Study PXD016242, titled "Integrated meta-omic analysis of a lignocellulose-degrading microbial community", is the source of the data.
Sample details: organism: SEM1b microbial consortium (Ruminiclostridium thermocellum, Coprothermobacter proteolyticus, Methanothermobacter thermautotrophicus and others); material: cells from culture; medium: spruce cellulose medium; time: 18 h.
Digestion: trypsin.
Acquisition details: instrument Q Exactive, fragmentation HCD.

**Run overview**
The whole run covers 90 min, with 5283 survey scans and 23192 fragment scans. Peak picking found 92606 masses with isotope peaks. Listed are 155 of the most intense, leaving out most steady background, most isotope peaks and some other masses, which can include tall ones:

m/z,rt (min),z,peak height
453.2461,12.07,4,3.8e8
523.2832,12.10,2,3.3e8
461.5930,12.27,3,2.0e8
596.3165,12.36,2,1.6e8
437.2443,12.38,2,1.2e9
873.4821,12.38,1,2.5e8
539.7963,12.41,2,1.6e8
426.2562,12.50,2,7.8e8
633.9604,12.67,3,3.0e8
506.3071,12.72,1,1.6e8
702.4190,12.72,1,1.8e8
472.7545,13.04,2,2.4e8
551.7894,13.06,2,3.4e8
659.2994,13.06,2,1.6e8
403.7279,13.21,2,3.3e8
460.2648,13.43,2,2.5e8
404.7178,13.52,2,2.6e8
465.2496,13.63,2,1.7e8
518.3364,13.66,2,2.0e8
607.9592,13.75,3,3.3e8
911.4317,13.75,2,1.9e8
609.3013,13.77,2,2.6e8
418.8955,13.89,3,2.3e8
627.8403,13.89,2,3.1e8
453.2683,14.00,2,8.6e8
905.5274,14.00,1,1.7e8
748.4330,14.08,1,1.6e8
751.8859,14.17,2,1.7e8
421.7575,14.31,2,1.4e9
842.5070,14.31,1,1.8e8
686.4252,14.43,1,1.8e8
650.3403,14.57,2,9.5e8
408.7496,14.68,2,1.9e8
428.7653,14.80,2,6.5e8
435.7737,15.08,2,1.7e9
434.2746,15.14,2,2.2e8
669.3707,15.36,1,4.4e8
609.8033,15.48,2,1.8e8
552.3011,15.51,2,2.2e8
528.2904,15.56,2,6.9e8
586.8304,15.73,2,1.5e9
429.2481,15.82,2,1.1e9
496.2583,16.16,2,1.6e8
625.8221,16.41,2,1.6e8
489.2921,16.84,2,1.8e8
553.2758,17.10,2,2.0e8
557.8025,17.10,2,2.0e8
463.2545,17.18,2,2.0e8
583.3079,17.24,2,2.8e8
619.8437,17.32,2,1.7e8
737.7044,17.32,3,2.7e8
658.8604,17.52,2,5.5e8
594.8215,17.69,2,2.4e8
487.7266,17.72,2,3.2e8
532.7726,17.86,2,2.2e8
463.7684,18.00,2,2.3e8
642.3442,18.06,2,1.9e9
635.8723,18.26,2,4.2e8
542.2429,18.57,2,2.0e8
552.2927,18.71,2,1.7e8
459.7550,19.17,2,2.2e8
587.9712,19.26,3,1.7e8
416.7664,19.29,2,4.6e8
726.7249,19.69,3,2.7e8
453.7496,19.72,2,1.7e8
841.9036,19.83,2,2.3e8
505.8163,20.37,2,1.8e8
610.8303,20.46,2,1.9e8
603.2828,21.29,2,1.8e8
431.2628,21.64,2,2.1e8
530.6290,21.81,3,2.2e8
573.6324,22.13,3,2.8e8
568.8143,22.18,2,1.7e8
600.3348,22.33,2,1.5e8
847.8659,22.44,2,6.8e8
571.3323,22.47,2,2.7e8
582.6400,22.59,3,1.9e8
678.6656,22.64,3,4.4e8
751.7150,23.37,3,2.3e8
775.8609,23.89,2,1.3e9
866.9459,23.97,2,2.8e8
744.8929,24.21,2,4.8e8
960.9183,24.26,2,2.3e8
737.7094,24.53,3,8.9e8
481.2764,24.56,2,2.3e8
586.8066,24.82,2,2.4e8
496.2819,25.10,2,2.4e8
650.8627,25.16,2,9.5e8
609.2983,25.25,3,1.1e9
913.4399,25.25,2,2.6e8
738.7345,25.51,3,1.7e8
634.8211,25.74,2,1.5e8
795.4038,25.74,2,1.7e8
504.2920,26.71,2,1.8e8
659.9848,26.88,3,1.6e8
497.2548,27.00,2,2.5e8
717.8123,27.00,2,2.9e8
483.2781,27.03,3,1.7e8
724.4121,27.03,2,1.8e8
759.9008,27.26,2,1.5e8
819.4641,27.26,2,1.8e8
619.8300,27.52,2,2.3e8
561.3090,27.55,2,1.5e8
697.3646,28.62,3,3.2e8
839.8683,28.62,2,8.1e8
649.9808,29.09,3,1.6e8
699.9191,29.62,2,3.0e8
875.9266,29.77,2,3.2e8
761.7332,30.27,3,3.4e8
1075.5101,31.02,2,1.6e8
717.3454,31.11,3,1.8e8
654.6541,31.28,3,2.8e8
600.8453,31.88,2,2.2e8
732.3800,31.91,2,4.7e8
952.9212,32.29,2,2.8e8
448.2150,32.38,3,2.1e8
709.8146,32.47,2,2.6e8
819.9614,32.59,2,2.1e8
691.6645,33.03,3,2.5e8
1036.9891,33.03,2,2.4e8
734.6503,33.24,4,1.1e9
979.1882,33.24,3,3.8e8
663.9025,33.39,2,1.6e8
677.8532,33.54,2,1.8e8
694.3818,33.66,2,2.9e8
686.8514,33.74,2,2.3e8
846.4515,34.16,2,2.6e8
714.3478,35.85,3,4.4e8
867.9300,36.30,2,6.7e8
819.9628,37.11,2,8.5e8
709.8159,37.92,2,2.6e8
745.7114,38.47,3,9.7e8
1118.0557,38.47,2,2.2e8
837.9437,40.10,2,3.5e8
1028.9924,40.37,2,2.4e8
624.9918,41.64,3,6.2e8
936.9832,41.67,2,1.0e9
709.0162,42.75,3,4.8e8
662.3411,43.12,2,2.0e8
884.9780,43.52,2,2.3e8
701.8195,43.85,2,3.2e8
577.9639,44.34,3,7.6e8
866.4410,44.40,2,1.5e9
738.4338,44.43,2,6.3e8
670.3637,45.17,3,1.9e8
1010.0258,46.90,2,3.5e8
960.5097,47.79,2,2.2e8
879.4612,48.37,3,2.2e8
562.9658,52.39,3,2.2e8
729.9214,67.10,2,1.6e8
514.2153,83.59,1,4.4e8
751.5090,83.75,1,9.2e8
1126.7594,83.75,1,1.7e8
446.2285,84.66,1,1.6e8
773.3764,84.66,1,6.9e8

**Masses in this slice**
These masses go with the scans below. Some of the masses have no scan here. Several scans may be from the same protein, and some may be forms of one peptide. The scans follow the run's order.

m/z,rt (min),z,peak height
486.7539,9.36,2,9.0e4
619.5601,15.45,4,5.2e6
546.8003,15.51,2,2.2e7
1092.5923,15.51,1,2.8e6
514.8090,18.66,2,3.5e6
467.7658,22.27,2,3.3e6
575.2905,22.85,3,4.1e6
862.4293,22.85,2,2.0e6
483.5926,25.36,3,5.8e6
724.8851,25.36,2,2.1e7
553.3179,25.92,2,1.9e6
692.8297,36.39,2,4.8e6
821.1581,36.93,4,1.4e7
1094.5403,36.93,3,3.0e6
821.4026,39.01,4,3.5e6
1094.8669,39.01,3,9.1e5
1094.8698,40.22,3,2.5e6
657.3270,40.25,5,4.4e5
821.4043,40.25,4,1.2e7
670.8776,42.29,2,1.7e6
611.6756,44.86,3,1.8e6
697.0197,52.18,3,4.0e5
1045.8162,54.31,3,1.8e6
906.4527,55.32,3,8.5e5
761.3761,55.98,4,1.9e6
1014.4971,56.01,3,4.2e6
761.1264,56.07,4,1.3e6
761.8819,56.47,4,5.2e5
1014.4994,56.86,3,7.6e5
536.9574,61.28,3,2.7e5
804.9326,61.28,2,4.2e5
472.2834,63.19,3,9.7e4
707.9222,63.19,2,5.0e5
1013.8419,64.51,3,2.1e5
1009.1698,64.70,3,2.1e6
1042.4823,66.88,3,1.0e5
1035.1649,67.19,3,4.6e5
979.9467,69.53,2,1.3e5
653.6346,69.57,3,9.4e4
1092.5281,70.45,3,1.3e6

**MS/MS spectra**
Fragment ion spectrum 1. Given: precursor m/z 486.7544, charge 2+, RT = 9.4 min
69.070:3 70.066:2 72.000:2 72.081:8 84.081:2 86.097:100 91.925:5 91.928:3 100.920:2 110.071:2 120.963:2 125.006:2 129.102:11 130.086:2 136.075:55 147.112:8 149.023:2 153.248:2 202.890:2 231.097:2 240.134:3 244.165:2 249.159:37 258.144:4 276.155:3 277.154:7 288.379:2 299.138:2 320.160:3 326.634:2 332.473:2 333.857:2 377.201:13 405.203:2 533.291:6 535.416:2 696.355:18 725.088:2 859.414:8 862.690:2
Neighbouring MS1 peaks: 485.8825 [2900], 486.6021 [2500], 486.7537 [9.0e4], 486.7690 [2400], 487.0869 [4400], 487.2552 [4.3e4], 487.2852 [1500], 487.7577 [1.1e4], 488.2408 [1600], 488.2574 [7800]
Sequence: IYYGVTEK, fairly confident
Assigned peaks: 72.08 = imm(V); 84.08 = imm(K-NH3); 86.10 = imm(L/I); 129.10 = y1-H2O; 130.09 = y1-NH3; 136.08 = imm(Y); 147.11 = y1; 231.10 = int. TE; 249.16 = a2; 258.14 = y2-H2O; 276.16 = y2; 277.15 = b2; 320.16 = int. YGV; 377.20 = y3; 533.29 = y5; 696.36 = y6; 859.41 = y7

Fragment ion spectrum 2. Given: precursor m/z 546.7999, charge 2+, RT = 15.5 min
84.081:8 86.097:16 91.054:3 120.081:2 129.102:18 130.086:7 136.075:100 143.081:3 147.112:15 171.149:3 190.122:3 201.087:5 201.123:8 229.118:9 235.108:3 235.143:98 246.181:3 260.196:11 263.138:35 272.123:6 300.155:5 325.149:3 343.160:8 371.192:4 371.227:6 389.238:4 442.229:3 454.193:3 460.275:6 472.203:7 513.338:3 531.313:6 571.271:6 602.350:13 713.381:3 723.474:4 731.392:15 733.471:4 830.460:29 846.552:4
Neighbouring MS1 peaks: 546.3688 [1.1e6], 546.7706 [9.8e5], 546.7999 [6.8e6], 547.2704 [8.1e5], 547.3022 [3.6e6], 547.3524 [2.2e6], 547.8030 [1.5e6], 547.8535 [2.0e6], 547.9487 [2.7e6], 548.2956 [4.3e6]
Sequence: YVVEAAAEIK, confident
Assigned peaks: 84.08 = imm(K-NH3); 86.10 = imm(L/I); 129.10 = y1-H2O; 130.09 = y1-NH3; 136.08 = imm(Y); 143.08 = int. AA; 147.11 = y1; 201.09 = int. EA; 201.12 = int. VE-CO; 229.12 = int. VE; 235.14 = a2; 260.20 = y2; 263.14 = b2; 272.12 = int. EAA; 300.16 = int. VEA; 343.16 = int. EAAA; 371.19 = int. VEAA; 371.23 = y3-H2O; 389.24 = y3; 460.28 = y4; 531.31 = y5; 602.35 = y6; 713.38 = y7-H2O; 731.39 = y7; 830.46 = y8

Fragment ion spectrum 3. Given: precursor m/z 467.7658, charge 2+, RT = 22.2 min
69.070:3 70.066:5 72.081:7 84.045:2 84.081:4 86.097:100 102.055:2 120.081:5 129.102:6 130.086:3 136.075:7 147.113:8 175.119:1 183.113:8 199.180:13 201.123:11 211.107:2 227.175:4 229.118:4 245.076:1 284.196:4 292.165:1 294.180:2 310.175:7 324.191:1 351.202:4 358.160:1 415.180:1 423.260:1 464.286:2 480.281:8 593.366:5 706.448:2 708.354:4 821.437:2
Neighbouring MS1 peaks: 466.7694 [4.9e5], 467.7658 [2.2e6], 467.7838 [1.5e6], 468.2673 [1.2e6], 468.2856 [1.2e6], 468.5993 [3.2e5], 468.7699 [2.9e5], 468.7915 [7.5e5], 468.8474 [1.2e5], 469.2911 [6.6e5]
Sequence: ILDEIGFK, confident
Assigned peaks: 84.05 = imm(E-H2O); 84.08 = imm(K-NH3); 86.10 = imm(L/I); 102.06 = imm(E); 120.08 = imm(F); 129.10 = y1-H2O; 130.09 = y1-NH3; 147.11 = y1; 199.18 = a2; 201.12 = int. LD-CO; 227.18 = b2; 229.12 = int. LD; 245.08 = int. DE; 294.18 = y2; 324.19 = b3-H2O; 351.20 = y3; 358.16 = int. LDE; 415.18 = int. DEIG; 464.29 = y4; 708.35 = y6; 821.44 = y7

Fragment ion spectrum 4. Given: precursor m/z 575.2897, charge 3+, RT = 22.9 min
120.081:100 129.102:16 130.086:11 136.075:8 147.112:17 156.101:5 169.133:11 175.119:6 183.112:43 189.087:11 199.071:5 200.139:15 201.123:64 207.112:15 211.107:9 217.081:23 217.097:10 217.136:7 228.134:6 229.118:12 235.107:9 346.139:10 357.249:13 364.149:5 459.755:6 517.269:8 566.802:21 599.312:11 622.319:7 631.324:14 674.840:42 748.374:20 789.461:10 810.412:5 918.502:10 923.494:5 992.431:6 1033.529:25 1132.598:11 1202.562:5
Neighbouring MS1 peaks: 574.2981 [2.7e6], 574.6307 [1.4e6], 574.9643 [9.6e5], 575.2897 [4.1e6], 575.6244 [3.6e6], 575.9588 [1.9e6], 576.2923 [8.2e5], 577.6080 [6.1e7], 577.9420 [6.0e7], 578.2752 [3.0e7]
Sequence: EVFSQ(+0.98)VDEFREPLK, confident
Assigned peaks: 120.08 = imm(F); 129.10 = y1-H2O; 130.09 = y1-NH3; 147.11 = y1; 189.09 = int. SQ(+0.98)-CO; 199.07 = int. SQ(+0.98)-H2O; 201.12 = a2; 207.11 = int. FS-CO; 211.11 = b2-H2O; 217.08 = int. SQ(+0.98); 217.10 = int. FS-H2O; 229.12 = b2; 235.11 = int. FS; 346.14 = int. FSQ(+0.98)-H2O; 357.25 = y3; 364.15 = int. FSQ(+0.98); 459.76 = y7(2+); 517.27 = y8(2+); 566.80 = y9(2+); 622.32 = y10-H2O(2+); 631.32 = y10(2+); 674.84 = y11(2+); 748.37 = y12(2+); 789.46 = y6; 918.50 = y7; 1033.53 = y8; 1132.60 = y9

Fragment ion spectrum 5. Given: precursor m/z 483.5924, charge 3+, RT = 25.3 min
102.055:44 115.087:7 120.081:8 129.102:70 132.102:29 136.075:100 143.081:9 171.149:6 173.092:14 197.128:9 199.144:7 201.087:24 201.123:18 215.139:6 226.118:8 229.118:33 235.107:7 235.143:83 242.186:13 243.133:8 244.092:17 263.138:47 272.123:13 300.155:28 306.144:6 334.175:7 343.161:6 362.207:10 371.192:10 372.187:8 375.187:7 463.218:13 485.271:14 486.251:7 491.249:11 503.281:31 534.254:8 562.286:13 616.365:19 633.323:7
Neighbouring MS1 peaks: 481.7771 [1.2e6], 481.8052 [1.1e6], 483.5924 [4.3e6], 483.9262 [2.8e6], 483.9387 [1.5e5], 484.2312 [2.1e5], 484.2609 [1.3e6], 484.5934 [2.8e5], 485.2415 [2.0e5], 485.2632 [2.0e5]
Against scan 2, the neutral mass is about 356.17 Da heavier. Shared peaks include that scan's b2. Moved by the same mass: that scan's y1 to 503.28 (y4 here), y2 to 616.37 (y5 here).
Sequence: YVVEAAAEIKNEI, confident
Assigned peaks: 102.06 = imm(E); 115.09 = int. AA-CO; 132.10 = y1; 136.08 = imm(Y); 143.08 = int. AA; 171.15 = int. VV-CO; 173.09 = int. EA-CO; 199.14 = int. VV; 201.09 = int. EA; 201.12 = int. VE-CO; 229.12 = int. VE; 235.14 = a2; 242.19 = int. IK; 243.13 = y2-H2O; 244.09 = int. NE; 263.14 = b2; 272.12 = int. EAA; 300.16 = int. VEA; 343.16 = int. EAAA; 362.21 = b3; 371.19 = int. VEAA; 372.19 = int. KNE; 375.19 = y3; 485.27 = y4-H2O; 486.25 = y4-NH3; 491.25 = b4; 503.28 = y4; 562.29 = b5; 616.37 = y5; 633.32 = b6

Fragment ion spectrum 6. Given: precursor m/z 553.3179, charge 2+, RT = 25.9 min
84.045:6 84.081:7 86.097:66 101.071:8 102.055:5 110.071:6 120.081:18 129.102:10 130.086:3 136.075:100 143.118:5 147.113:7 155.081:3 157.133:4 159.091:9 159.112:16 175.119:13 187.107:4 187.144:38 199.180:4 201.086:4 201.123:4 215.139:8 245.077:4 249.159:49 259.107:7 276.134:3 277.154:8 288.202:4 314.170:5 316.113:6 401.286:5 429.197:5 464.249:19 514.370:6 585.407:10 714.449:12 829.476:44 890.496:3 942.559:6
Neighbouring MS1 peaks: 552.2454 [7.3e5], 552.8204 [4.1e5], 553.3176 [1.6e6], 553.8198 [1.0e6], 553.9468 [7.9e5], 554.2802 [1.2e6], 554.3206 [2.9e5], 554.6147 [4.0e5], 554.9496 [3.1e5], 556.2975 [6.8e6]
Sequence: YLDEALIIR, confident
Assigned peaks: 84.05 = imm(E-H2O); 86.10 = imm(L/I); 102.06 = imm(E); 136.08 = imm(Y); 175.12 = y1; 201.09 = int. EA; 245.08 = int. DE; 249.16 = a2; 277.15 = b2; 288.20 = y2; 314.17 = int. EAL; 316.11 = int. DEA; 401.29 = y3; 429.20 = int. LDEA; 514.37 = y4; 585.41 = y5; 714.45 = y6; 829.48 = y7; 942.56 = y8

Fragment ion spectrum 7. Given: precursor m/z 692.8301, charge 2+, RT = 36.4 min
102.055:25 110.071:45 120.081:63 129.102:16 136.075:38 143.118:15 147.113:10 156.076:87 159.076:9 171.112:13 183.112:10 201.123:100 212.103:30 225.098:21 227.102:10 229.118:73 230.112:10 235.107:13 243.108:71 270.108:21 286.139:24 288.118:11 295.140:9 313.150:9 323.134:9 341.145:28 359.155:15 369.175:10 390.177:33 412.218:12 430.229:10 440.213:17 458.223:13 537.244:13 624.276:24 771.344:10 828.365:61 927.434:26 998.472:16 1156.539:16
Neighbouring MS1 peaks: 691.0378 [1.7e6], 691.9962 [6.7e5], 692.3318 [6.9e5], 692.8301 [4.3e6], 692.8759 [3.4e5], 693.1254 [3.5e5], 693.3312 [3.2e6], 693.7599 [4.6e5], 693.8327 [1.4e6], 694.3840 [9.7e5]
Sequence: VEGTAVGFSFFSH, confident
Assigned peaks: 102.06 = imm(E); 110.07 = imm(H); 120.08 = imm(F); 143.12 = int. AV-CO; 156.08 = y1; 159.08 = int. GT; 171.11 = int. AV; 201.12 = a2; 212.10 = int. GTA-H2O; 225.10 = y2-H2O; 229.12 = b2; 230.11 = int. GTA; 235.11 = int. FS; 243.11 = y2; 270.11 = int. EGT-H2O; 286.14 = b3; 288.12 = int. EGT; 359.16 = int. EGTA; 369.18 = b4-H2O; 390.18 = y3; 430.23 = a5; 440.21 = b5-H2O; 458.22 = b5; 537.24 = y4; 624.28 = y5; 771.34 = y6; 828.37 = y7; 927.43 = y8; 998.47 = y9; 1156.54 = y11

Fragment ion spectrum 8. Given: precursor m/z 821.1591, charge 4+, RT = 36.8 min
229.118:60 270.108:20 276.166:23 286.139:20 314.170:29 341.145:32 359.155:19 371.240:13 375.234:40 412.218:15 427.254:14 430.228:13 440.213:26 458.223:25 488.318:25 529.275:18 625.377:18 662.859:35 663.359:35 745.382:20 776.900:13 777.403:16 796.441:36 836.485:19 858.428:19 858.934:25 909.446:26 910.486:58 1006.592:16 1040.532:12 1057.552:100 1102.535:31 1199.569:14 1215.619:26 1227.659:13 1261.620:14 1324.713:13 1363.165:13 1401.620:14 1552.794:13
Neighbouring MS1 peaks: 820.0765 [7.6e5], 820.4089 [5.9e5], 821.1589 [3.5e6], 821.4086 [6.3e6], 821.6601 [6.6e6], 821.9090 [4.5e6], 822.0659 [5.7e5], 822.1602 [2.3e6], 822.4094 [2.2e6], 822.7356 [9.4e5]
Against scan 7, the neutral mass is about 1896.96 Da heavier. The peaks in common include that scan's b2, b3 and b5.
Sequence: VEGTAVGFSFFSHSIYGGGGPGIFNGNHIVTR, fairly confident
Assigned peaks: 229.12 = b2; 276.17 = y2; 286.14 = b3; 359.16 = int. EGTA; 375.23 = y3; 430.23 = a5; 440.21 = b5-H2O; 458.22 = b5; 488.32 = y4; 529.28 = y9(2+); 625.38 = y5; 662.86 = y12(2+); 663.36 = y12(2+) isotope; 776.90 = y16(2+); 777.40 = y16(2+) isotope; 796.44 = y7; 858.43 = y17(2+); 858.93 = y17(2+) isotope; 910.49 = y8; 1040.53 = y9-NH3; 1057.55 = y9; 1227.66 = y11; 1324.71 = y12; 1363.17 = y26(2+); 1552.79 = y16

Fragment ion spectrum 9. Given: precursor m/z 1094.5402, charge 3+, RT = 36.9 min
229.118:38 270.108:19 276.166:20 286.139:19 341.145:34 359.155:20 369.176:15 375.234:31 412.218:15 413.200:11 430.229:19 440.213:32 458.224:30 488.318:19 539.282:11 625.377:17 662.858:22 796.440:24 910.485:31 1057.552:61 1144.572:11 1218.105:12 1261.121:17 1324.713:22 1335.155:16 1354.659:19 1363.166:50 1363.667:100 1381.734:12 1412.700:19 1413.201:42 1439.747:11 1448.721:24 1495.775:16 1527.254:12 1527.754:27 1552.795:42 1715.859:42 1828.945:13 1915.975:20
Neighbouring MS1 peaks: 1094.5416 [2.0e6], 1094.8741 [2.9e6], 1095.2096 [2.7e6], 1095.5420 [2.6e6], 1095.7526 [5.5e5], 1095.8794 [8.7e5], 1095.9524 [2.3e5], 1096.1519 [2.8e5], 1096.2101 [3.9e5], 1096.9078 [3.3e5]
The same neutral mass as scan 8, in a different charge state and at about the same time. The peaks in common include scan 8's y5, y7, y8, y9, y12, y12(2+), y16 and y26(2+).
Sequence: VEGTAVGFSFFSHSIYGGGGPGIFNGNHIVTR, confident
Assigned peaks: 229.12 = b2; 276.17 = y2; 286.14 = b3; 359.16 = int. EGTA; 369.18 = b4-H2O; 375.23 = y3; 430.23 = a5; 440.21 = b5-H2O; 458.22 = b5; 488.32 = y4; 539.28 = b6-H2O; 625.38 = y5; 662.86 = y12(2+); 796.44 = y7; 910.49 = y8; 1057.55 = y9; 1261.12 = y24(2+); 1324.71 = y12; 1354.66 = y26-NH3(2+); 1363.17 = y26(2+); 1363.67 = y26(2+) isotope; 1381.73 = y13; 1412.70 = y27(2+); 1413.20 = y27(2+) isotope; 1495.78 = y15; 1527.25 = y30(2+); 1527.75 = y30(2+) isotope; 1552.80 = y16; 1715.86 = y17; 1828.95 = y18; 1915.98 = y19

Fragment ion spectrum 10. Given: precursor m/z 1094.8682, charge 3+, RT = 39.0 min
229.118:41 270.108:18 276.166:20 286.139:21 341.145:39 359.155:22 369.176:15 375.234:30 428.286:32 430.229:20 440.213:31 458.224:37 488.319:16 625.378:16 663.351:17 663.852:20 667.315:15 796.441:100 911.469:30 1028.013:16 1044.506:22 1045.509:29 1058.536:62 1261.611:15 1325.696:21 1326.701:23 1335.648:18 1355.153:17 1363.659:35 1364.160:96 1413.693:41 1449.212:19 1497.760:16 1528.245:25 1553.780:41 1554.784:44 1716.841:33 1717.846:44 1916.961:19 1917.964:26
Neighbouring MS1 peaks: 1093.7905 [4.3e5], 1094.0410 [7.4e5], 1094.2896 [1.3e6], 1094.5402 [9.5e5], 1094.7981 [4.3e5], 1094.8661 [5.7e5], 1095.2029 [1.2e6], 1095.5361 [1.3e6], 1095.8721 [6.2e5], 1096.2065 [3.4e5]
Against scan 8, the neutral mass is about 0.98 Da heavier. The peaks in common include scan 8's b2, b3, b5, y2, y3, y4, y5 and y7. Shifted by that mass, divided by the ion's charge: scan 8's y8 to 911.47, y9 to 1058.54, y12 to 1325.70, y12(2+) to 663.35, y16 to 1553.78.
Sequence: VEGTAVGFSFFSHSIYGGGGPGIFN(+0.98)GNHIVTR, confident
Assigned peaks: 229.12 = b2; 276.17 = y2; 286.14 = b3; 359.16 = int. EGTA; 369.18 = b4-H2O; 375.23 = y3; 430.23 = a5; 440.21 = b5-H2O; 458.22 = b5; 488.32 = y4; 625.38 = y5; 663.35 = y12(2+); 663.85 = y12(2+) isotope; 796.44 = y7; 911.47 = y8; 1058.54 = y9; 1261.61 = y24(2+); 1325.70 = y12; 1326.70 = y12 isotope; 1355.15 = y26-NH3(2+); 1363.66 = y26(2+); 1364.16 = y26(2+) isotope; 1553.78 = y16; 1554.78 = y16 isotope; 1716.84 = y17; 1717.85 = y17 isotope; 1916.96 = y19; 1917.96 = y19 isotope

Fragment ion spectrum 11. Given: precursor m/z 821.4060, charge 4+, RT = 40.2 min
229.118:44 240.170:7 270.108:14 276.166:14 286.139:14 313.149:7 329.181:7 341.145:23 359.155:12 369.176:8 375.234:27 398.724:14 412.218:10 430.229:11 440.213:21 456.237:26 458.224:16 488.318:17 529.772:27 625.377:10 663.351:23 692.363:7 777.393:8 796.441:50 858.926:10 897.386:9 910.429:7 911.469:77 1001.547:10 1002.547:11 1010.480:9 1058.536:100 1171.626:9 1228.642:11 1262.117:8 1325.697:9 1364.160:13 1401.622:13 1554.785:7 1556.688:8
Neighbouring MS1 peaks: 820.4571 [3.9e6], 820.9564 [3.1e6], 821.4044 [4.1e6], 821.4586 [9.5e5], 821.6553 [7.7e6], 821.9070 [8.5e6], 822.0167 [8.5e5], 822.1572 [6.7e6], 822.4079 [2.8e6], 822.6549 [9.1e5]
The same neutral mass as scan 10, at another charge. The peaks in common include scan 10's y3, y4, y5, y7, y8, y9, y12 and y12(2+).
Sequence: VEGTAVGFSFFSHSIYGGGGPGIFN(+0.98)GNHIVTR, fairly confident
Assigned peaks: 229.12 = b2; 276.17 = y2; 286.14 = b3; 329.18 = int. GTAV; 359.16 = int. EGTA; 369.18 = b4-H2O; 375.23 = y3; 398.72 = y7(2+); 430.23 = a5; 440.21 = b5-H2O; 456.24 = y8(2+); 458.22 = b5; 488.32 = y4; 529.77 = y9(2+); 625.38 = y5; 663.35 = y12(2+); 777.39 = y16(2+); 796.44 = y7; 858.93 = y17(2+); 911.47 = y8; 1058.54 = y9; 1171.63 = y10; 1228.64 = y11; 1325.70 = y12

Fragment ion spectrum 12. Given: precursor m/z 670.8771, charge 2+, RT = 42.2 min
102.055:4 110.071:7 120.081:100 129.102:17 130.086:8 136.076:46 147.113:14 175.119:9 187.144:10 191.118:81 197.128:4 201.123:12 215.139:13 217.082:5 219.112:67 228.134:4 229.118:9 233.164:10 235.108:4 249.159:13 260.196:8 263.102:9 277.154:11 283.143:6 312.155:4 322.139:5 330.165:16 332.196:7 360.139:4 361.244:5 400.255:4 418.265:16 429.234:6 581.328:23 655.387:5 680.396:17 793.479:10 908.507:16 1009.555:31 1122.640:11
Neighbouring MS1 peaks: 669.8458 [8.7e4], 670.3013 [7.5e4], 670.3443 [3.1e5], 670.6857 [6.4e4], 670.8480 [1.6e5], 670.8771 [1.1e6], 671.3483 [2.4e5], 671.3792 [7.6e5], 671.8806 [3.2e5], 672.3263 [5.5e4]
Sequence: AFITDIVYGTLK, confident
Assigned peaks: 120.08 = imm(F); 129.10 = y1-H2O; 130.09 = y1-NH3; 136.08 = imm(Y); 147.11 = y1; 187.14 = int. IT-CO; 191.12 = a2; 197.13 = int. IT-H2O; 201.12 = int. DI-CO; 215.14 = int. IT; 217.08 = int. TD; 219.11 = b2; 229.12 = int. DI; 260.20 = y2; 312.16 = int. ITD-H2O; 322.14 = int. YGT; 330.17 = int. ITD; 332.20 = b3; 361.24 = y3; 400.26 = y4-H2O; 418.27 = y4; 429.23 = int. TDIV; 581.33 = y5; 680.40 = y6; 793.48 = y7; 908.51 = y8; 1009.56 = y9; 1122.64 = y10

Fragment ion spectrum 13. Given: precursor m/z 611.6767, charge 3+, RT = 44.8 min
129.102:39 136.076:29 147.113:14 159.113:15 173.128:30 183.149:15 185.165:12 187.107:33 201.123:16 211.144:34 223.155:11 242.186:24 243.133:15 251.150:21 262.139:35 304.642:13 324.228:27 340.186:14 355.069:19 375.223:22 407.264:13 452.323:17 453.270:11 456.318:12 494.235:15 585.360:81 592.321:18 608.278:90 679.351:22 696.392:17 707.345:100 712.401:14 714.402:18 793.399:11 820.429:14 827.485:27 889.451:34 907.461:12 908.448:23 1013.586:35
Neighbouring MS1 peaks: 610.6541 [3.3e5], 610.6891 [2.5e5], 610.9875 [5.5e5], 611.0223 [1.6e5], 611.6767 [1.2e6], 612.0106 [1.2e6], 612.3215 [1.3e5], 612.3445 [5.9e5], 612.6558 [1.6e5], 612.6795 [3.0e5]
Sequence: HLQDNVLSVIEPLLKD, confident
Assigned peaks: 159.11 = int. SV-CO; 173.13 = int. LS-CO; 183.15 = int. PL-CO; 187.11 = int. SV; 201.12 = int. LS; 211.14 = int. PL; 223.16 = a2; 242.19 = int. LK; 243.13 = int. IE; 251.15 = b2; 262.14 = y2; 304.64 = b5(2+); 324.23 = int. PLL; 340.19 = int. IEP; 375.22 = y3; 452.32 = int. PLLK; 453.27 = int. IEPL; 494.24 = b4; 585.36 = y5; 608.28 = b5; 679.35 = a6; 696.39 = y6-H2O; 707.35 = b6; 714.40 = y6; 820.43 = b7; 827.49 = y7; 889.45 = b8-H2O; 907.46 = b8; 1013.59 = y9

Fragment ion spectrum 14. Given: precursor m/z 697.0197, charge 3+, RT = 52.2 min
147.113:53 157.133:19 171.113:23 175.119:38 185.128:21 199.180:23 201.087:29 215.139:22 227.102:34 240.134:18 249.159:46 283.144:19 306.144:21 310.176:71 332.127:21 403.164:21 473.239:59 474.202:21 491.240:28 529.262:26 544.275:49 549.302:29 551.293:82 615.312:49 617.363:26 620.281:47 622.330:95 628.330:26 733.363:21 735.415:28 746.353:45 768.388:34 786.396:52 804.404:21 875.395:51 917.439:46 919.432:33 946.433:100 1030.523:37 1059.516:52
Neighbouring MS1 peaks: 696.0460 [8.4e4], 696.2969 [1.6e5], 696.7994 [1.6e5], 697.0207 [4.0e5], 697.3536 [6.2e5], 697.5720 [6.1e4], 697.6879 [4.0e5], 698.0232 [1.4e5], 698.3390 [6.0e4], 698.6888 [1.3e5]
Sequence: DKDAVVASMLIAEMAAYYK, confident
Assigned peaks: 147.11 = y1; 157.13 = int. IA-CO; 171.11 = int. AV; 185.13 = int. IA; 201.09 = int. AE; 227.10 = b2-NH3; 306.14 = int. AAY; 310.18 = y2; 332.13 = int. AEM; 403.16 = int. AEMA; 473.24 = y3; 529.26 = b5; 544.28 = y4; 615.31 = y5; 628.33 = b6; 746.35 = y6; 768.39 = b8-H2O; 786.40 = b8; 875.40 = y7; 917.44 = b9; 946.43 = y8; 1030.52 = b10; 1059.52 = y9

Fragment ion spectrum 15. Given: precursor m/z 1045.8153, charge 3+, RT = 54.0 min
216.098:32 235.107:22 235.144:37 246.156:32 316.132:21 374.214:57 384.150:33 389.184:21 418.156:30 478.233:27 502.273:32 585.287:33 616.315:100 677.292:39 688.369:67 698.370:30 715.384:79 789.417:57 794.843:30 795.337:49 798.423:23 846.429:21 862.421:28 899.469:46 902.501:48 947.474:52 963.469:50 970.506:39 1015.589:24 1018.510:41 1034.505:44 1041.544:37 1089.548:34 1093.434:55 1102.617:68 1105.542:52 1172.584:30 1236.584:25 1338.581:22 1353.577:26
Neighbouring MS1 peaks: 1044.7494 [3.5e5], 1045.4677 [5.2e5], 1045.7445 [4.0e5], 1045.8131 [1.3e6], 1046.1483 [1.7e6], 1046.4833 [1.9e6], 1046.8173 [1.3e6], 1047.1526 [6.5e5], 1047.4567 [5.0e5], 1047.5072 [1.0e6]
Sequence: VYGTDDLAM(+15.99)WNAYAAAGLMAATM(+15.99)VNQGAAR, leaning or VYGTDDLAM(+15.99)WNAYAAAGLM(+15.99)AATMVNQGAAR, doubtful
Assigned peaks for the leading candidate: 235.14 = a2; 246.16 = y2; 374.21 = y4; 502.27 = y5; 616.32 = y6; 715.38 = y7; 798.42 = y8-CH4SO; 862.42 = y8; 899.47 = y9-CH4SO; 963.47 = y9; 970.51 = y10-CH4SO; 1034.51 = y10; 1041.54 = y11-CH4SO; 1105.54 = y11; 1172.58 = y12-CH4SO; 1236.58 = y12; 1353.58 = b12

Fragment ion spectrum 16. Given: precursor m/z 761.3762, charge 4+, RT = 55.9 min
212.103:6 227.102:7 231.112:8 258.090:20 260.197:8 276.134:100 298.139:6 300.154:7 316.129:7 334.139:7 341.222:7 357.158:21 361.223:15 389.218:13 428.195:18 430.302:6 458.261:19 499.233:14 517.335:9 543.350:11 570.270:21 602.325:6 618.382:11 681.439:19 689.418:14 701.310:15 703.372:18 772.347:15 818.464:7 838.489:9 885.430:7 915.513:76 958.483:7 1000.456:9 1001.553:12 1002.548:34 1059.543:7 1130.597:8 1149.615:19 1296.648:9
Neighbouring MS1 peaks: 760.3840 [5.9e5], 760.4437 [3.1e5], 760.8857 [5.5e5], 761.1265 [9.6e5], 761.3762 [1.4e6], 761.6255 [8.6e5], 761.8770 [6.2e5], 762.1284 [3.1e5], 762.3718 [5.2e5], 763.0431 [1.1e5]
Sequence: GFAIPC(+57.02)VAAAMALDAGTQM(+15.99)FSPEATSGLIK picked at isotope +1, leaning or GFAIPC(+57.02)VAAAM(+15.99)ALDAGTQMFSPEATSGLIK picked at isotope +1, doubtful
Assigned peaks for the leading candidate: 227.10 = int. PE; 258.09 = int. PC(+57.02); 260.20 = y2; 276.13 = b3; 298.14 = int. PEA; 300.15 = int. ALD; 357.16 = int. PC(+57.02)V; 361.22 = a4; 389.22 = b4; 428.20 = int. PC(+57.02)VA; 430.30 = y4; 458.26 = y9(2+); 499.23 = int. PC(+57.02)VAA; 517.34 = y5; 570.27 = int. PC(+57.02)VAAA; 618.38 = y6; 689.42 = y7; 818.46 = y8; 915.51 = y9; 958.48 = b10; 1002.55 = y10; 1149.62 = y11; 1296.65 = y12

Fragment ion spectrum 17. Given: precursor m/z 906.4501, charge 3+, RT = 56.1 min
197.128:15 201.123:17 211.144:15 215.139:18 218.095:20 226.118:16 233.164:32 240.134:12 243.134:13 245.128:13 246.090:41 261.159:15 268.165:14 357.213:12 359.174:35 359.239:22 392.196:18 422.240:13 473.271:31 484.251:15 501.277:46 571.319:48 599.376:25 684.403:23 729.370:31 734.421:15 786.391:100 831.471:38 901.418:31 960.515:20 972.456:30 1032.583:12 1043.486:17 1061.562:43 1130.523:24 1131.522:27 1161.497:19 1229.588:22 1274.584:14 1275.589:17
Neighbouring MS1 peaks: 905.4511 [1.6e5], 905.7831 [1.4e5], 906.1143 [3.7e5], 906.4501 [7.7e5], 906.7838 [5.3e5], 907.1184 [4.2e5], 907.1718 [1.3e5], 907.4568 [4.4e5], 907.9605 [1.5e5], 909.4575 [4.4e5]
Sequence: FIEENKDFYLEDITEFLPDALR, fairly confident
Assigned peaks: 233.16 = a2; 261.16 = b2; 359.24 = y3; 571.32 = y5; 684.40 = y6; 831.47 = y7; 960.52 = y8; 1061.56 = y9

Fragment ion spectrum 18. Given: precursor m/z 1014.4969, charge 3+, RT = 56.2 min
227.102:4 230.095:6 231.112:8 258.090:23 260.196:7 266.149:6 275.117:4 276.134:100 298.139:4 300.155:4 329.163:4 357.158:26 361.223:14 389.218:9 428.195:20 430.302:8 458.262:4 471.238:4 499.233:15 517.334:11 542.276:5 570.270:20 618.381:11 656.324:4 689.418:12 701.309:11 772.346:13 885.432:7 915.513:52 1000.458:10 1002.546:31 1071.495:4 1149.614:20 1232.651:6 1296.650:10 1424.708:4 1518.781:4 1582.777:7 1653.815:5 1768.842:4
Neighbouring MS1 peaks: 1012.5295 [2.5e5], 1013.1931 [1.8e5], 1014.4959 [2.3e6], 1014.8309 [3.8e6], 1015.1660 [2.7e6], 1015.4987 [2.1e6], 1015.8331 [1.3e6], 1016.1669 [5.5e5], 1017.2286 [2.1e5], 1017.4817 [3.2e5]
Sequence: GFAIPC(+57.02)VAAAMALDAGTQM(+15.99)FSPEATSGLIK, confident
Assigned peaks: 227.10 = int. PE; 230.10 = int. PC(+57.02)-CO; 258.09 = int. PC(+57.02); 260.20 = y2; 276.13 = b3; 298.14 = int. PEA; 300.16 = int. ALD; 357.16 = int. PC(+57.02)V; 361.22 = a4; 389.22 = b4; 428.20 = int. PC(+57.02)VA; 430.30 = y4; 458.26 = y9(2+); 499.23 = int. PC(+57.02)VAA; 517.33 = y5; 570.27 = int. PC(+57.02)VAAA; 618.38 = y6; 689.42 = y7; 915.51 = y9; 1002.55 = y10; 1149.61 = y11; 1232.65 = y12-CH4SO; 1296.65 = y12; 1424.71 = y13; 1518.78 = y15-CH4SO; 1582.78 = y15; 1653.82 = y16; 1768.84 = y17

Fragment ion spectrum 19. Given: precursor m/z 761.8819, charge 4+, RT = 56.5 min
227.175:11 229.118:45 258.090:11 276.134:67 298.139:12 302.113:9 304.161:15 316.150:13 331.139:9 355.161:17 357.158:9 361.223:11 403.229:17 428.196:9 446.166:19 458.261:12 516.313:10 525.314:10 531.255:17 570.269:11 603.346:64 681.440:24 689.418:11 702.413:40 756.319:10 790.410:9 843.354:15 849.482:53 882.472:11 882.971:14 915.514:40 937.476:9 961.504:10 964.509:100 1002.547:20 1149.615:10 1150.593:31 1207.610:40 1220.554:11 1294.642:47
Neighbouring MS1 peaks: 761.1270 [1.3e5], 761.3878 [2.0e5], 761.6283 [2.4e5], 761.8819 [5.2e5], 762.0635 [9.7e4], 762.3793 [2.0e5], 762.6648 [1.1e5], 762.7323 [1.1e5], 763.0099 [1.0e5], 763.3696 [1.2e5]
Sequence: GFAIPC(+57.02)VAAAM(+15.99)ALDAGTQMFSPEATSGLIK picked at isotope +3, doubtful or GFAIPC(+57.02)VAAAMALDAGTQM(+15.99)FSPEATSGLIK picked at isotope +3, doubtful
Assigned peaks for the leading candidate: 276.13 = b3; 458.26 = y9(2+); 689.42 = y7; 915.51 = y9; 1002.55 = y10; 1149.62 = y11

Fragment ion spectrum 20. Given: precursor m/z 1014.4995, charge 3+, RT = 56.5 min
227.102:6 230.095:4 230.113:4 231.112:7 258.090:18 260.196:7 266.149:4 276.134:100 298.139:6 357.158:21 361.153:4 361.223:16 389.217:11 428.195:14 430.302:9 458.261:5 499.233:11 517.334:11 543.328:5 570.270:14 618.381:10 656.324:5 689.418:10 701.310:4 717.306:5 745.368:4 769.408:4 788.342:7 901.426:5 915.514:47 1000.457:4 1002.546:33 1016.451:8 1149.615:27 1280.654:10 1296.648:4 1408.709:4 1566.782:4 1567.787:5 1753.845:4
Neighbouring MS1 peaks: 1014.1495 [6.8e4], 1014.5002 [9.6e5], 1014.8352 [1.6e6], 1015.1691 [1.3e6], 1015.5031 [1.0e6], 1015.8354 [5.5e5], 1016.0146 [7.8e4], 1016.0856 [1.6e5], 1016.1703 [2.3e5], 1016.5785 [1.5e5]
Same precursor as scan 18 and at about the same time. A modification may sit on another residue here, which would move the fragments between the two sites. Recurring here: scan 18's y4, y5, y6, y7, y9, y9(2+), y10 and y11.
Sequence: GFAIPC(+57.02)VAAAM(+15.99)ALDAGTQMFSPEATSGLIK, fairly confident
Assigned peaks: 227.10 = int. PE; 230.10 = int. PC(+57.02)-CO; 230.11 = int. TQ; 258.09 = int. PC(+57.02); 260.20 = y2; 276.13 = b3; 298.14 = int. PEA; 357.16 = int. PC(+57.02)V; 361.15 = int. TQM; 361.22 = a4; 389.22 = b4; 428.20 = int. PC(+57.02)VA; 430.30 = y4; 458.26 = y9(2+); 499.23 = int. PC(+57.02)VAA; 517.33 = y5; 570.27 = int. PC(+57.02)VAAA; 618.38 = y6; 689.42 = y7; 745.37 = b7; 915.51 = y9; 1002.55 = y10; 1149.62 = y11; 1280.65 = y12; 1408.71 = y13; 1566.78 = y15; 1567.79 = y15 isotope

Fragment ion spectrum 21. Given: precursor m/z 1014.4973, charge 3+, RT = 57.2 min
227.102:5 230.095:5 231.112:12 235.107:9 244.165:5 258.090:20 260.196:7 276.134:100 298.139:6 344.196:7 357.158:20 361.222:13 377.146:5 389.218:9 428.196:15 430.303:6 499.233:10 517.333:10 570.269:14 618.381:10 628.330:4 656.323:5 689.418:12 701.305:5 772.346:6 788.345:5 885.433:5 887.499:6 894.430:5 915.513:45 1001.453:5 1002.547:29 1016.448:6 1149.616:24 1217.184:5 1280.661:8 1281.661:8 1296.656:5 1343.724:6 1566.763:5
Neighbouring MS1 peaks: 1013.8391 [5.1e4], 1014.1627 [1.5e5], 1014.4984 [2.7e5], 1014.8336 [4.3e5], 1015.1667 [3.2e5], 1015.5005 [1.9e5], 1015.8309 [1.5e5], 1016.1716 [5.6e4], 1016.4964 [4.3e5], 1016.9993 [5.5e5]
The same precursor as scan 18. A modification may sit on another residue here, which would move the fragments between the two sites. The peaks in common include scan 18's y2, y4, y5, y6, y7, y9, y10 and y11.
Sequence: GFAIPC(+57.02)VAAAM(+15.99)ALDAGTQMFSPEATSGLIK, tentative or GFAIPC(+57.02)VAAAMALDAGTQM(+15.99)FSPEATSGLIK, doubtful
Assigned peaks for the leading candidate: 227.10 = int. PE; 230.10 = int. PC(+57.02)-CO; 235.11 = int. FS; 258.09 = int. PC(+57.02); 260.20 = y2; 276.13 = b3; 298.14 = int. PEA; 357.16 = int. PC(+57.02)V; 361.22 = a4; 389.22 = b4; 428.20 = int. PC(+57.02)VA; 430.30 = y4; 499.23 = int. PC(+57.02)VAA; 517.33 = y5; 570.27 = int. PC(+57.02)VAAA; 618.38 = y6; 689.42 = y7; 915.51 = y9; 1002.55 = y10; 1149.62 = y11; 1280.66 = y12; 1281.66 = y12 isotope

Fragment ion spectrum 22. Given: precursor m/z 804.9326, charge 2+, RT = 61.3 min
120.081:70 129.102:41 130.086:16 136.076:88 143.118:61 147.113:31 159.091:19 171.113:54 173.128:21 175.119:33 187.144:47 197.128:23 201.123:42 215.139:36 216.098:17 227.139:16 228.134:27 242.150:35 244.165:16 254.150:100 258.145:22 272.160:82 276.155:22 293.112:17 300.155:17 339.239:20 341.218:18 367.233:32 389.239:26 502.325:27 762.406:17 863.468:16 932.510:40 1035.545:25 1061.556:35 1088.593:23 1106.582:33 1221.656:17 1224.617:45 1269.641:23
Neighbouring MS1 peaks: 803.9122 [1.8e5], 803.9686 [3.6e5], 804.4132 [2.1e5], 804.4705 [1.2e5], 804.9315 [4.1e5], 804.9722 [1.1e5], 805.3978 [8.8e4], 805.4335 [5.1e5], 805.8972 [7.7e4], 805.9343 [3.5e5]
Sequence: GLTLYEGLMELLEK, confident
Assigned peaks: 129.10 = y1-H2O; 130.09 = y1-NH3; 136.08 = imm(Y); 143.12 = a2; 147.11 = y1; 171.11 = b2; 187.14 = int. LT-CO; 197.13 = int. LT-H2O; 215.14 = int. LT; 244.17 = a3; 254.15 = b3-H2O; 258.15 = y2-H2O; 272.16 = b3; 276.16 = y2; 293.11 = int. YE; 300.16 = int. EGL; 367.23 = b4-H2O; 389.24 = y3; 502.33 = y4; 762.41 = y6; 932.51 = y8; 1061.56 = y9; 1224.62 = y10

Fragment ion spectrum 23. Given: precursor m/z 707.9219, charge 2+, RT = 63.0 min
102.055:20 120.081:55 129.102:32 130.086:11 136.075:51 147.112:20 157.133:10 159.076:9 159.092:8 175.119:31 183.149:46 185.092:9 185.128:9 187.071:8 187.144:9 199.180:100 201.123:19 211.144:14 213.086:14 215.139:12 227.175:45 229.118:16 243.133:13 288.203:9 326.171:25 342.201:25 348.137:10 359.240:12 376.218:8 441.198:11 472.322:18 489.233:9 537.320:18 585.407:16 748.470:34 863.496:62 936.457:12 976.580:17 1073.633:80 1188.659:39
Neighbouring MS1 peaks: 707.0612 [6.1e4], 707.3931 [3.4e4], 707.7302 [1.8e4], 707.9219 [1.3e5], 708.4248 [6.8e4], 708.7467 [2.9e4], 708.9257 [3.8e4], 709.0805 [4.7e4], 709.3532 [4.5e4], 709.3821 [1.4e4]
Sequence: ILDPIDYILALR, confident
Assigned peaks: 136.08 = imm(Y); 157.13 = int. LA-CO; 175.12 = y1; 183.15 = int. PI-CO; 185.09 = int. DP-CO; 185.13 = int. LA; 199.18 = a2; 201.12 = int. LD-CO; 211.14 = int. PI; 213.09 = int. DP; 227.18 = b2; 229.12 = int. LD; 288.20 = y2; 326.17 = int. LDP; 342.20 = b3; 359.24 = y3; 441.20 = int. DPID; 472.32 = y4; 489.23 = int. PIDY; 537.32 = y9(2+); 585.41 = y5; 748.47 = y6; 863.50 = y7; 976.58 = y8; 1073.63 = y9; 1188.66 = y10

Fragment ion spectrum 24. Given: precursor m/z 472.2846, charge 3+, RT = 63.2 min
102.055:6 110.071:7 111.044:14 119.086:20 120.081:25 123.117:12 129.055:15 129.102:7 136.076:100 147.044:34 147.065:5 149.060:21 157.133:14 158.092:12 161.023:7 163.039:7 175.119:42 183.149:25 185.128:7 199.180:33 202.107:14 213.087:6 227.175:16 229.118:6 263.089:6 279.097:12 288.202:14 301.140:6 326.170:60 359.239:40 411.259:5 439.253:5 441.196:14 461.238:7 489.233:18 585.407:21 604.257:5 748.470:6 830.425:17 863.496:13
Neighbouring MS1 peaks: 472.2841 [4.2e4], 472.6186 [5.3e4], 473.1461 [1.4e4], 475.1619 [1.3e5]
Same neutral mass as scan 23, in a different charge state and at about the same time. The peaks in common include that scan's b2, y1, y2, y3, y5, y6 and y7.
Sequence: ILDPIDYILALR, fairly confident
Assigned peaks: 136.08 = imm(Y); 157.13 = int. LA-CO; 158.09 = y1-NH3; 175.12 = y1; 185.13 = int. LA; 199.18 = a2; 213.09 = int. DP; 227.18 = b2; 229.12 = int. LD; 279.10 = int. DY; 288.20 = y2; 326.17 = int. LDP; 359.24 = y3; 411.26 = a4; 439.25 = b4; 441.20 = int. DPID; 489.23 = int. PIDY; 585.41 = y5; 748.47 = y6; 830.43 = b7; 863.50 = y7

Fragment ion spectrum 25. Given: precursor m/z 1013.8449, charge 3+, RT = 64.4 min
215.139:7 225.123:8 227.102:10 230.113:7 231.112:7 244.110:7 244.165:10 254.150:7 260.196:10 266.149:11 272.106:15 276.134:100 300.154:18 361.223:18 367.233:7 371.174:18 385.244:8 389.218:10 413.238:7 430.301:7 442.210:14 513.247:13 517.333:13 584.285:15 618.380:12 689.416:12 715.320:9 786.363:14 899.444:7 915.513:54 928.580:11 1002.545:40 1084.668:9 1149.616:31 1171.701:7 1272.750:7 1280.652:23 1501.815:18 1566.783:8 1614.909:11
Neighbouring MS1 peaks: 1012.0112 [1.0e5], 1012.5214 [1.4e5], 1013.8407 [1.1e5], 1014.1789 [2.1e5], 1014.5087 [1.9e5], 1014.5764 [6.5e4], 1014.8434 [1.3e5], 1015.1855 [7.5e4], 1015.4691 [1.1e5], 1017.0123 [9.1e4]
Sequence: GFAIPC(+71.04)VAAAMALDAGTQMFSPEATSGLIK, doubtful
Assigned peaks: 227.10 = int. PE; 230.11 = int. TQ; 244.11 = int. PC(+71.04)-CO; 260.20 = y2; 272.11 = int. PC(+71.04); 276.13 = b3; 300.15 = int. ALD; 361.22 = a4; 371.17 = int. PC(+71.04)V; 389.22 = b4; 430.30 = y4; 442.21 = int. PC(+71.04)VA; 513.25 = int. PC(+71.04)VAA; 517.33 = y5; 584.29 = int. PC(+71.04)VAAA; 618.38 = y6; 689.42 = y7; 915.51 = y9; 1002.55 = y10; 1149.62 = y11; 1280.65 = y12; 1566.78 = y15

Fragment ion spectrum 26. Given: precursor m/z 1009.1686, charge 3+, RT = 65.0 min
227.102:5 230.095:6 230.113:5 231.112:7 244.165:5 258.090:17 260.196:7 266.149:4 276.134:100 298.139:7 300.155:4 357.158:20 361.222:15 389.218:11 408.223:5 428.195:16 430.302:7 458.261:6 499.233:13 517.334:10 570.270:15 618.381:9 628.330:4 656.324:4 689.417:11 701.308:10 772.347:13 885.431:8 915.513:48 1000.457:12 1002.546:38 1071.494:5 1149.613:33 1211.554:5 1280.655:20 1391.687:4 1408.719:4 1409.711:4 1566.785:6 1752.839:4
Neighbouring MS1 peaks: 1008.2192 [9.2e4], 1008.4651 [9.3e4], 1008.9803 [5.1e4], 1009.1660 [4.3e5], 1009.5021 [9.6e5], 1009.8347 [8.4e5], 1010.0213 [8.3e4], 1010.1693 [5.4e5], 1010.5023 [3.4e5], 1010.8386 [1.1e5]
Relative to scan 18, this peptide measures about 15.98 Da lighter. Recurring here: that scan's y4, y5, y6, y7, y9, y9(2+), y10 and y11. Shifted by that mass: scan 18's y12 to 1280.66, y13 to 1408.72, y15 to 1566.79, y17 to 1752.84.
Sequence: GFAIPC(+57.02)VAAAMALDAGTQMFSPEATSGLIK, fairly confident
Assigned peaks: 227.10 = int. PE; 230.10 = int. PC(+57.02)-CO; 230.11 = int. TQ; 258.09 = int. PC(+57.02); 260.20 = y2; 276.13 = b3; 298.14 = int. PEA; 300.16 = int. ALD; 357.16 = int. PC(+57.02)V; 361.22 = a4; 389.22 = b4; 428.20 = int. PC(+57.02)VA; 430.30 = y4; 458.26 = y9(2+); 499.23 = int. PC(+57.02)VAA; 517.33 = y5; 570.27 = int. PC(+57.02)VAAA; 618.38 = y6; 689.42 = y7; 915.51 = y9; 1002.55 = y10; 1149.61 = y11; 1280.66 = y12; 1391.69 = y13-NH3; 1408.72 = y13; 1409.71 = y13 isotope; 1566.79 = y15; 1752.84 = y17

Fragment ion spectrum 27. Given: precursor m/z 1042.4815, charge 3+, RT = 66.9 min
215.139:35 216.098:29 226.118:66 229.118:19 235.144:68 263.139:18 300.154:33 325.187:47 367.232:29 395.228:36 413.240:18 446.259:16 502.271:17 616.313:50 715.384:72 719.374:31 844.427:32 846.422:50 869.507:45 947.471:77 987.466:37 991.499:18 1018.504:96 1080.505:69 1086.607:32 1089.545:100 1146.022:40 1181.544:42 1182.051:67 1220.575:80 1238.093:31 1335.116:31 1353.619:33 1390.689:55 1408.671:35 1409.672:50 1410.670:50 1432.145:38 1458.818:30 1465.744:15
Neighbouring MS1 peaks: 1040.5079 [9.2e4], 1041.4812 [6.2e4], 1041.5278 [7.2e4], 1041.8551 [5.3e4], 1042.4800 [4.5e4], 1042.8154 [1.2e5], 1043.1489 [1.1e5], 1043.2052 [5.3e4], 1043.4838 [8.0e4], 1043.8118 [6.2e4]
Sequence: unidentified

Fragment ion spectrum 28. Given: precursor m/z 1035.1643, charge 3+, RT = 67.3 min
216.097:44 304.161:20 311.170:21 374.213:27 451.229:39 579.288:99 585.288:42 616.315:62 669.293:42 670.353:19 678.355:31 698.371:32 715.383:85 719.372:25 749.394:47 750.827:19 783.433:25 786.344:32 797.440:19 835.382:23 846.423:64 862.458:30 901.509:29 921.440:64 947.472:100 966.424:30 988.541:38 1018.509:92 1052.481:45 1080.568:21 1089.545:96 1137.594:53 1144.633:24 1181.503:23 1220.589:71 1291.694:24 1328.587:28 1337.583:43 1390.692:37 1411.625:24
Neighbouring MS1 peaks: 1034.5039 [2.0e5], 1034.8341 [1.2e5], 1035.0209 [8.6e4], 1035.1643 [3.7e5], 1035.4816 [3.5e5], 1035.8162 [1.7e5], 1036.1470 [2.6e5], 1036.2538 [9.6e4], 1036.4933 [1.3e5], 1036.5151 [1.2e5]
Sequence: VYGTDDLAMWNAYAAAGLMAATMVNQGAAR, fairly confident
Assigned peaks: 374.21 = y4; 616.32 = y6; 715.38 = y7; 835.38 = b8; 846.42 = y8; 947.47 = y9; 966.42 = b9; 1018.51 = y10; 1089.55 = y11; 1220.59 = y12; 1337.58 = b12; 1390.69 = y14

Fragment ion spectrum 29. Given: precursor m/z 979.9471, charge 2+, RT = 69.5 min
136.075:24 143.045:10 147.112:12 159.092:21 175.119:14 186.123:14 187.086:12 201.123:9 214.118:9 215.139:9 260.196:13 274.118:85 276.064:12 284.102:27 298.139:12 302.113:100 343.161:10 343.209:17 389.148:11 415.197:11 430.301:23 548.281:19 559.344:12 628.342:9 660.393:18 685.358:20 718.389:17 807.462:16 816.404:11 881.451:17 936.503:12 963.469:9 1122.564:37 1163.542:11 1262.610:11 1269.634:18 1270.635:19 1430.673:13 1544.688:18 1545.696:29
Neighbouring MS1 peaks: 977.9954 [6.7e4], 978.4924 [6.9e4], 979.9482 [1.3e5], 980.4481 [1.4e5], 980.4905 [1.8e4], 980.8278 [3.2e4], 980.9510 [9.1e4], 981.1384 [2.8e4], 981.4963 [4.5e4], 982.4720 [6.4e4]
Sequence: DWLDC(+57.02)FGEEFTEGLLK, confident
Assigned peaks: 147.11 = y1; 159.09 = imm(W); 260.20 = y2; 274.12 = a2; 276.06 = int. DC(+57.02); 284.10 = b2-H2O; 302.11 = b2; 389.15 = int. LDC(+57.02); 415.20 = b3; 430.30 = y4; 559.34 = y5; 660.39 = y6; 807.46 = y7; 936.50 = y8; 1122.56 = y10; 1269.63 = y11; 1270.64 = y11 isotope; 1544.69 = y13; 1545.70 = y13 isotope

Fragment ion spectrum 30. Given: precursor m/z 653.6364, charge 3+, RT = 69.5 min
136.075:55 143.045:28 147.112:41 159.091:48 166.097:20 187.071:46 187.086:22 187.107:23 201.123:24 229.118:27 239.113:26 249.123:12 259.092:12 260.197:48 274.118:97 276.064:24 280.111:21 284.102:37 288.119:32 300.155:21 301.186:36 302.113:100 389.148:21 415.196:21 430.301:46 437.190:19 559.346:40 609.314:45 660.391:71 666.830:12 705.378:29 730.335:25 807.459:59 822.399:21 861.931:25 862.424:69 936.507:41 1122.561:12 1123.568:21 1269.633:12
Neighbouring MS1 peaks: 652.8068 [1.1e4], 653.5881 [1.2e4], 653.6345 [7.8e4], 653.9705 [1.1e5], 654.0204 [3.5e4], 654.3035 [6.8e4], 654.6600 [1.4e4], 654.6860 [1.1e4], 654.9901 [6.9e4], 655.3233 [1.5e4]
Same neutral mass as scan 29, at another charge and at about the same time. Shared peaks include that scan's y2, y4, y5, y6, y7, y8, y10 and y11.
Sequence: DWLDC(+57.02)FGEEFTEGLLK, fairly confident
Assigned peaks: 147.11 = y1; 159.09 = imm(W); 187.07 = int. GE; 201.12 = int. LD-CO; 229.12 = int. LD; 249.12 = int. FT; 259.09 = int. EE; 260.20 = y2; 274.12 = a2; 276.06 = int. DC(+57.02); 284.10 = b2-H2O; 288.12 = int. TEG; 300.16 = int. EGL; 302.11 = b2; 389.15 = int. LDC(+57.02); 415.20 = b3; 430.30 = y4; 559.35 = y5; 660.39 = y6; 807.46 = y7; 936.51 = y8; 1122.56 = y10; 1269.63 = y11

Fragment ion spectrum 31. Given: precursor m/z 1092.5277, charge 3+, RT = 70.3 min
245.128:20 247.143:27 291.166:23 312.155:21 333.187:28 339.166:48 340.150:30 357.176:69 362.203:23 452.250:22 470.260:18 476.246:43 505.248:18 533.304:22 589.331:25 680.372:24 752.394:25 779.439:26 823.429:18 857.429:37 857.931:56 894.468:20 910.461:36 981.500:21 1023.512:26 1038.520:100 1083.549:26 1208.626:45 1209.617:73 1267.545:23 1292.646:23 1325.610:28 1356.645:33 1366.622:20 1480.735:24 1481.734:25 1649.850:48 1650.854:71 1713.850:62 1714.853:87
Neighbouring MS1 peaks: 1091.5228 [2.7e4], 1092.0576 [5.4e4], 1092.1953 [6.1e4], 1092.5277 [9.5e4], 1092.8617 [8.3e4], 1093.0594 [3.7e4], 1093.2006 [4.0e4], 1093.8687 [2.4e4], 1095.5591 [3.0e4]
Sequence: none found
Some peaks fit a peptide that may have been co-isolated: QIDLPFLM(+15.99)SVEDVFSITGR [z=2] - 333.19 = y3; 357.18 = b3; 470.26 = b4; 533.30 = y5; 680.37 = y6; 779.44 = y7; 894.47 = y8; 1023.51 = y9; 1209.62 = y11; 1356.65 = y12; 1713.85 = y15

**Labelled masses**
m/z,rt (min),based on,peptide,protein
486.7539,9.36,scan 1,IYYGVTEK,Phosphoglucomutase (A3DEW8)
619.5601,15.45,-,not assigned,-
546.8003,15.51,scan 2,YVVEAAAEIK,mcrB
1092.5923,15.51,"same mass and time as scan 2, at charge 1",YVVEAAAEIK,mcrB
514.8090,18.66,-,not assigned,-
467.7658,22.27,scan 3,ILDEIGFK,Phosphoglucomutase (A3DEW8)
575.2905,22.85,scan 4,EVFSQ(+0.98)VDEFREPLK,mcrB
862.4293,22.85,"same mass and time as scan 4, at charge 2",EVFSQ(+0.98)VDEFREPLK,mcrB
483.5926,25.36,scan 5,YVVEAAAEIKNEI,mcrB
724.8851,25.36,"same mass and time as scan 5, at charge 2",YVVEAAAEIKNEI,mcrB
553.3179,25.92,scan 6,YLDEALIIR,16S rRNA (cytosine(967)-C(5))-methyltransferase (A3DCX8)
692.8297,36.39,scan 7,VEGTAVGFSFFSH,mcrB
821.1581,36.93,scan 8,VEGTAVGFSFFSHSIYGGGGPGIFNGNHIVTR,mcrB
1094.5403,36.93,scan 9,VEGTAVGFSFFSHSIYGGGGPGIFNGNHIVTR,mcrB
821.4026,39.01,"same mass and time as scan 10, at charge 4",VEGTAVGFSFFSHSIYGGGGPGIFN(+0.98)GNHIVTR,mcrB
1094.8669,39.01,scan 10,VEGTAVGFSFFSHSIYGGGGPGIFN(+0.98)GNHIVTR,mcrB
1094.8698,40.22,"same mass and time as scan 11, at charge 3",VEGTAVGFSFFSHSIYGGGGPGIFN(+0.98)GNHIVTR,mcrB
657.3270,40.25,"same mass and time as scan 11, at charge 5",VEGTAVGFSFFSHSIYGGGGPGIFN(+0.98)GNHIVTR,mcrB
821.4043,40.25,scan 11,VEGTAVGFSFFSHSIYGGGGPGIFN(+0.98)GNHIVTR,mcrB
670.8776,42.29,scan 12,AFITDIVYGTLK,16S rRNA (cytosine(967)-C(5))-methyltransferase (A3DCX8)
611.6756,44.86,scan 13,HLQDNVLSVIEPLLKD,Phosphoglucomutase (A3DEW8)
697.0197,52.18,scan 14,DKDAVVASMLIAEMAAYYK,Phosphoglucomutase (A3DEW8)
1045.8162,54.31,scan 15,VYGTDDLAM(+15.99)WNAYAAAGLMAATM(+15.99)VNQGAAR (site uncertain),mcrB
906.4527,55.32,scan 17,FIEENKDFYLEDITEFLPDALR,16S rRNA (cytosine(967)-C(5))-methyltransferase (A3DCX8)
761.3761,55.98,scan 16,GFAIPC(+57.02)VAAAMALDAGTQM(+15.99)FSPEATSGLIK picked at isotope +1 (site uncertain),mcrB
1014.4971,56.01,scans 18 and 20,GFAIPC(+57.02)VAAAMALDAGTQM(+15.99)FSPEATSGLIK,mcrB
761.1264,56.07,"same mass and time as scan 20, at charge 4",GFAIPC(+57.02)VAAAM(+15.99)ALDAGTQMFSPEATSGLIK,mcrB
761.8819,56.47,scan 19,GFAIPC(+57.02)VAAAM(+15.99)ALDAGTQMFSPEATSGLIK picked at isotope +3 (only a guess),"mcrB, if the peptide is right"
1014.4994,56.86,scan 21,GFAIPC(+57.02)VAAAM(+15.99)ALDAGTQMFSPEATSGLIK (site uncertain),mcrB
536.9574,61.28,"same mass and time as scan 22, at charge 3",GLTLYEGLMELLEK,Phosphoglucomutase (A3DEW8)
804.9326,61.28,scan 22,GLTLYEGLMELLEK,Phosphoglucomutase (A3DEW8)
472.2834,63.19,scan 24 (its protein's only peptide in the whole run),ILDPIDYILALR,PAS/PAC sensor protein (A3DCI5) (rests on one peptide)
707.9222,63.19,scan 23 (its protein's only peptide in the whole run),ILDPIDYILALR,PAS/PAC sensor protein (A3DCI5) (rests on one peptide)
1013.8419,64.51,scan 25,GFAIPC(+71.04)VAAAMALDAGTQMFSPEATSGLIK (only a guess),"mcrB, if the peptide is right"
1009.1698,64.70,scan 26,GFAIPC(+57.02)VAAAMALDAGTQMFSPEATSGLIK,mcrB
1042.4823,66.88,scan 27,not assigned,-
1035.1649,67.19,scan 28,VYGTDDLAMWNAYAAAGLMAATMVNQGAAR,mcrB
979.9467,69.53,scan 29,DWLDC(+57.02)FGEEFTEGLLK,16S rRNA (cytosine(967)-C(5))-methyltransferase (A3DCX8)
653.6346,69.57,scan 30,DWLDC(+57.02)FGEEFTEGLLK,16S rRNA (cytosine(967)-C(5))-methyltransferase (A3DCX8)
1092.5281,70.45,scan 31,not assigned,-

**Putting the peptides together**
- Scans 1, 3, 13, 14 and 22: 5 peptides of Phosphoglucomutase (Cthe_1265, A3DEW8, Acetivibrio thermocellus). These scans cover residues 248-255, 416-434, 437-450, 545-552 and 563-578 of its 578 residues.
- Scans 2, 4, 5, 7, 8, 9, 10, 11, 15, 16, 18, 20, 21, 26 and 28: 7 peptides of Methyl-coenzyme M reductase I subunit beta (mcrB, O27236, Methanothermobacter thermautotrophicus). These scans cover residues 293-322, 352-383 and 387-443 of its 443 residues. Scans 19 and 25 may belong here too.
- Scans 6, 12, 17, 29 and 30: 4 peptides of 16S rRNA (cytosine(967)-C(5))-methyltransferase (Cthe_0571, A3DCX8, Acetivibrio thermocellus). These scans cover residues 47-58, 164-179, 217-225 and 403-424 of its 455 residues.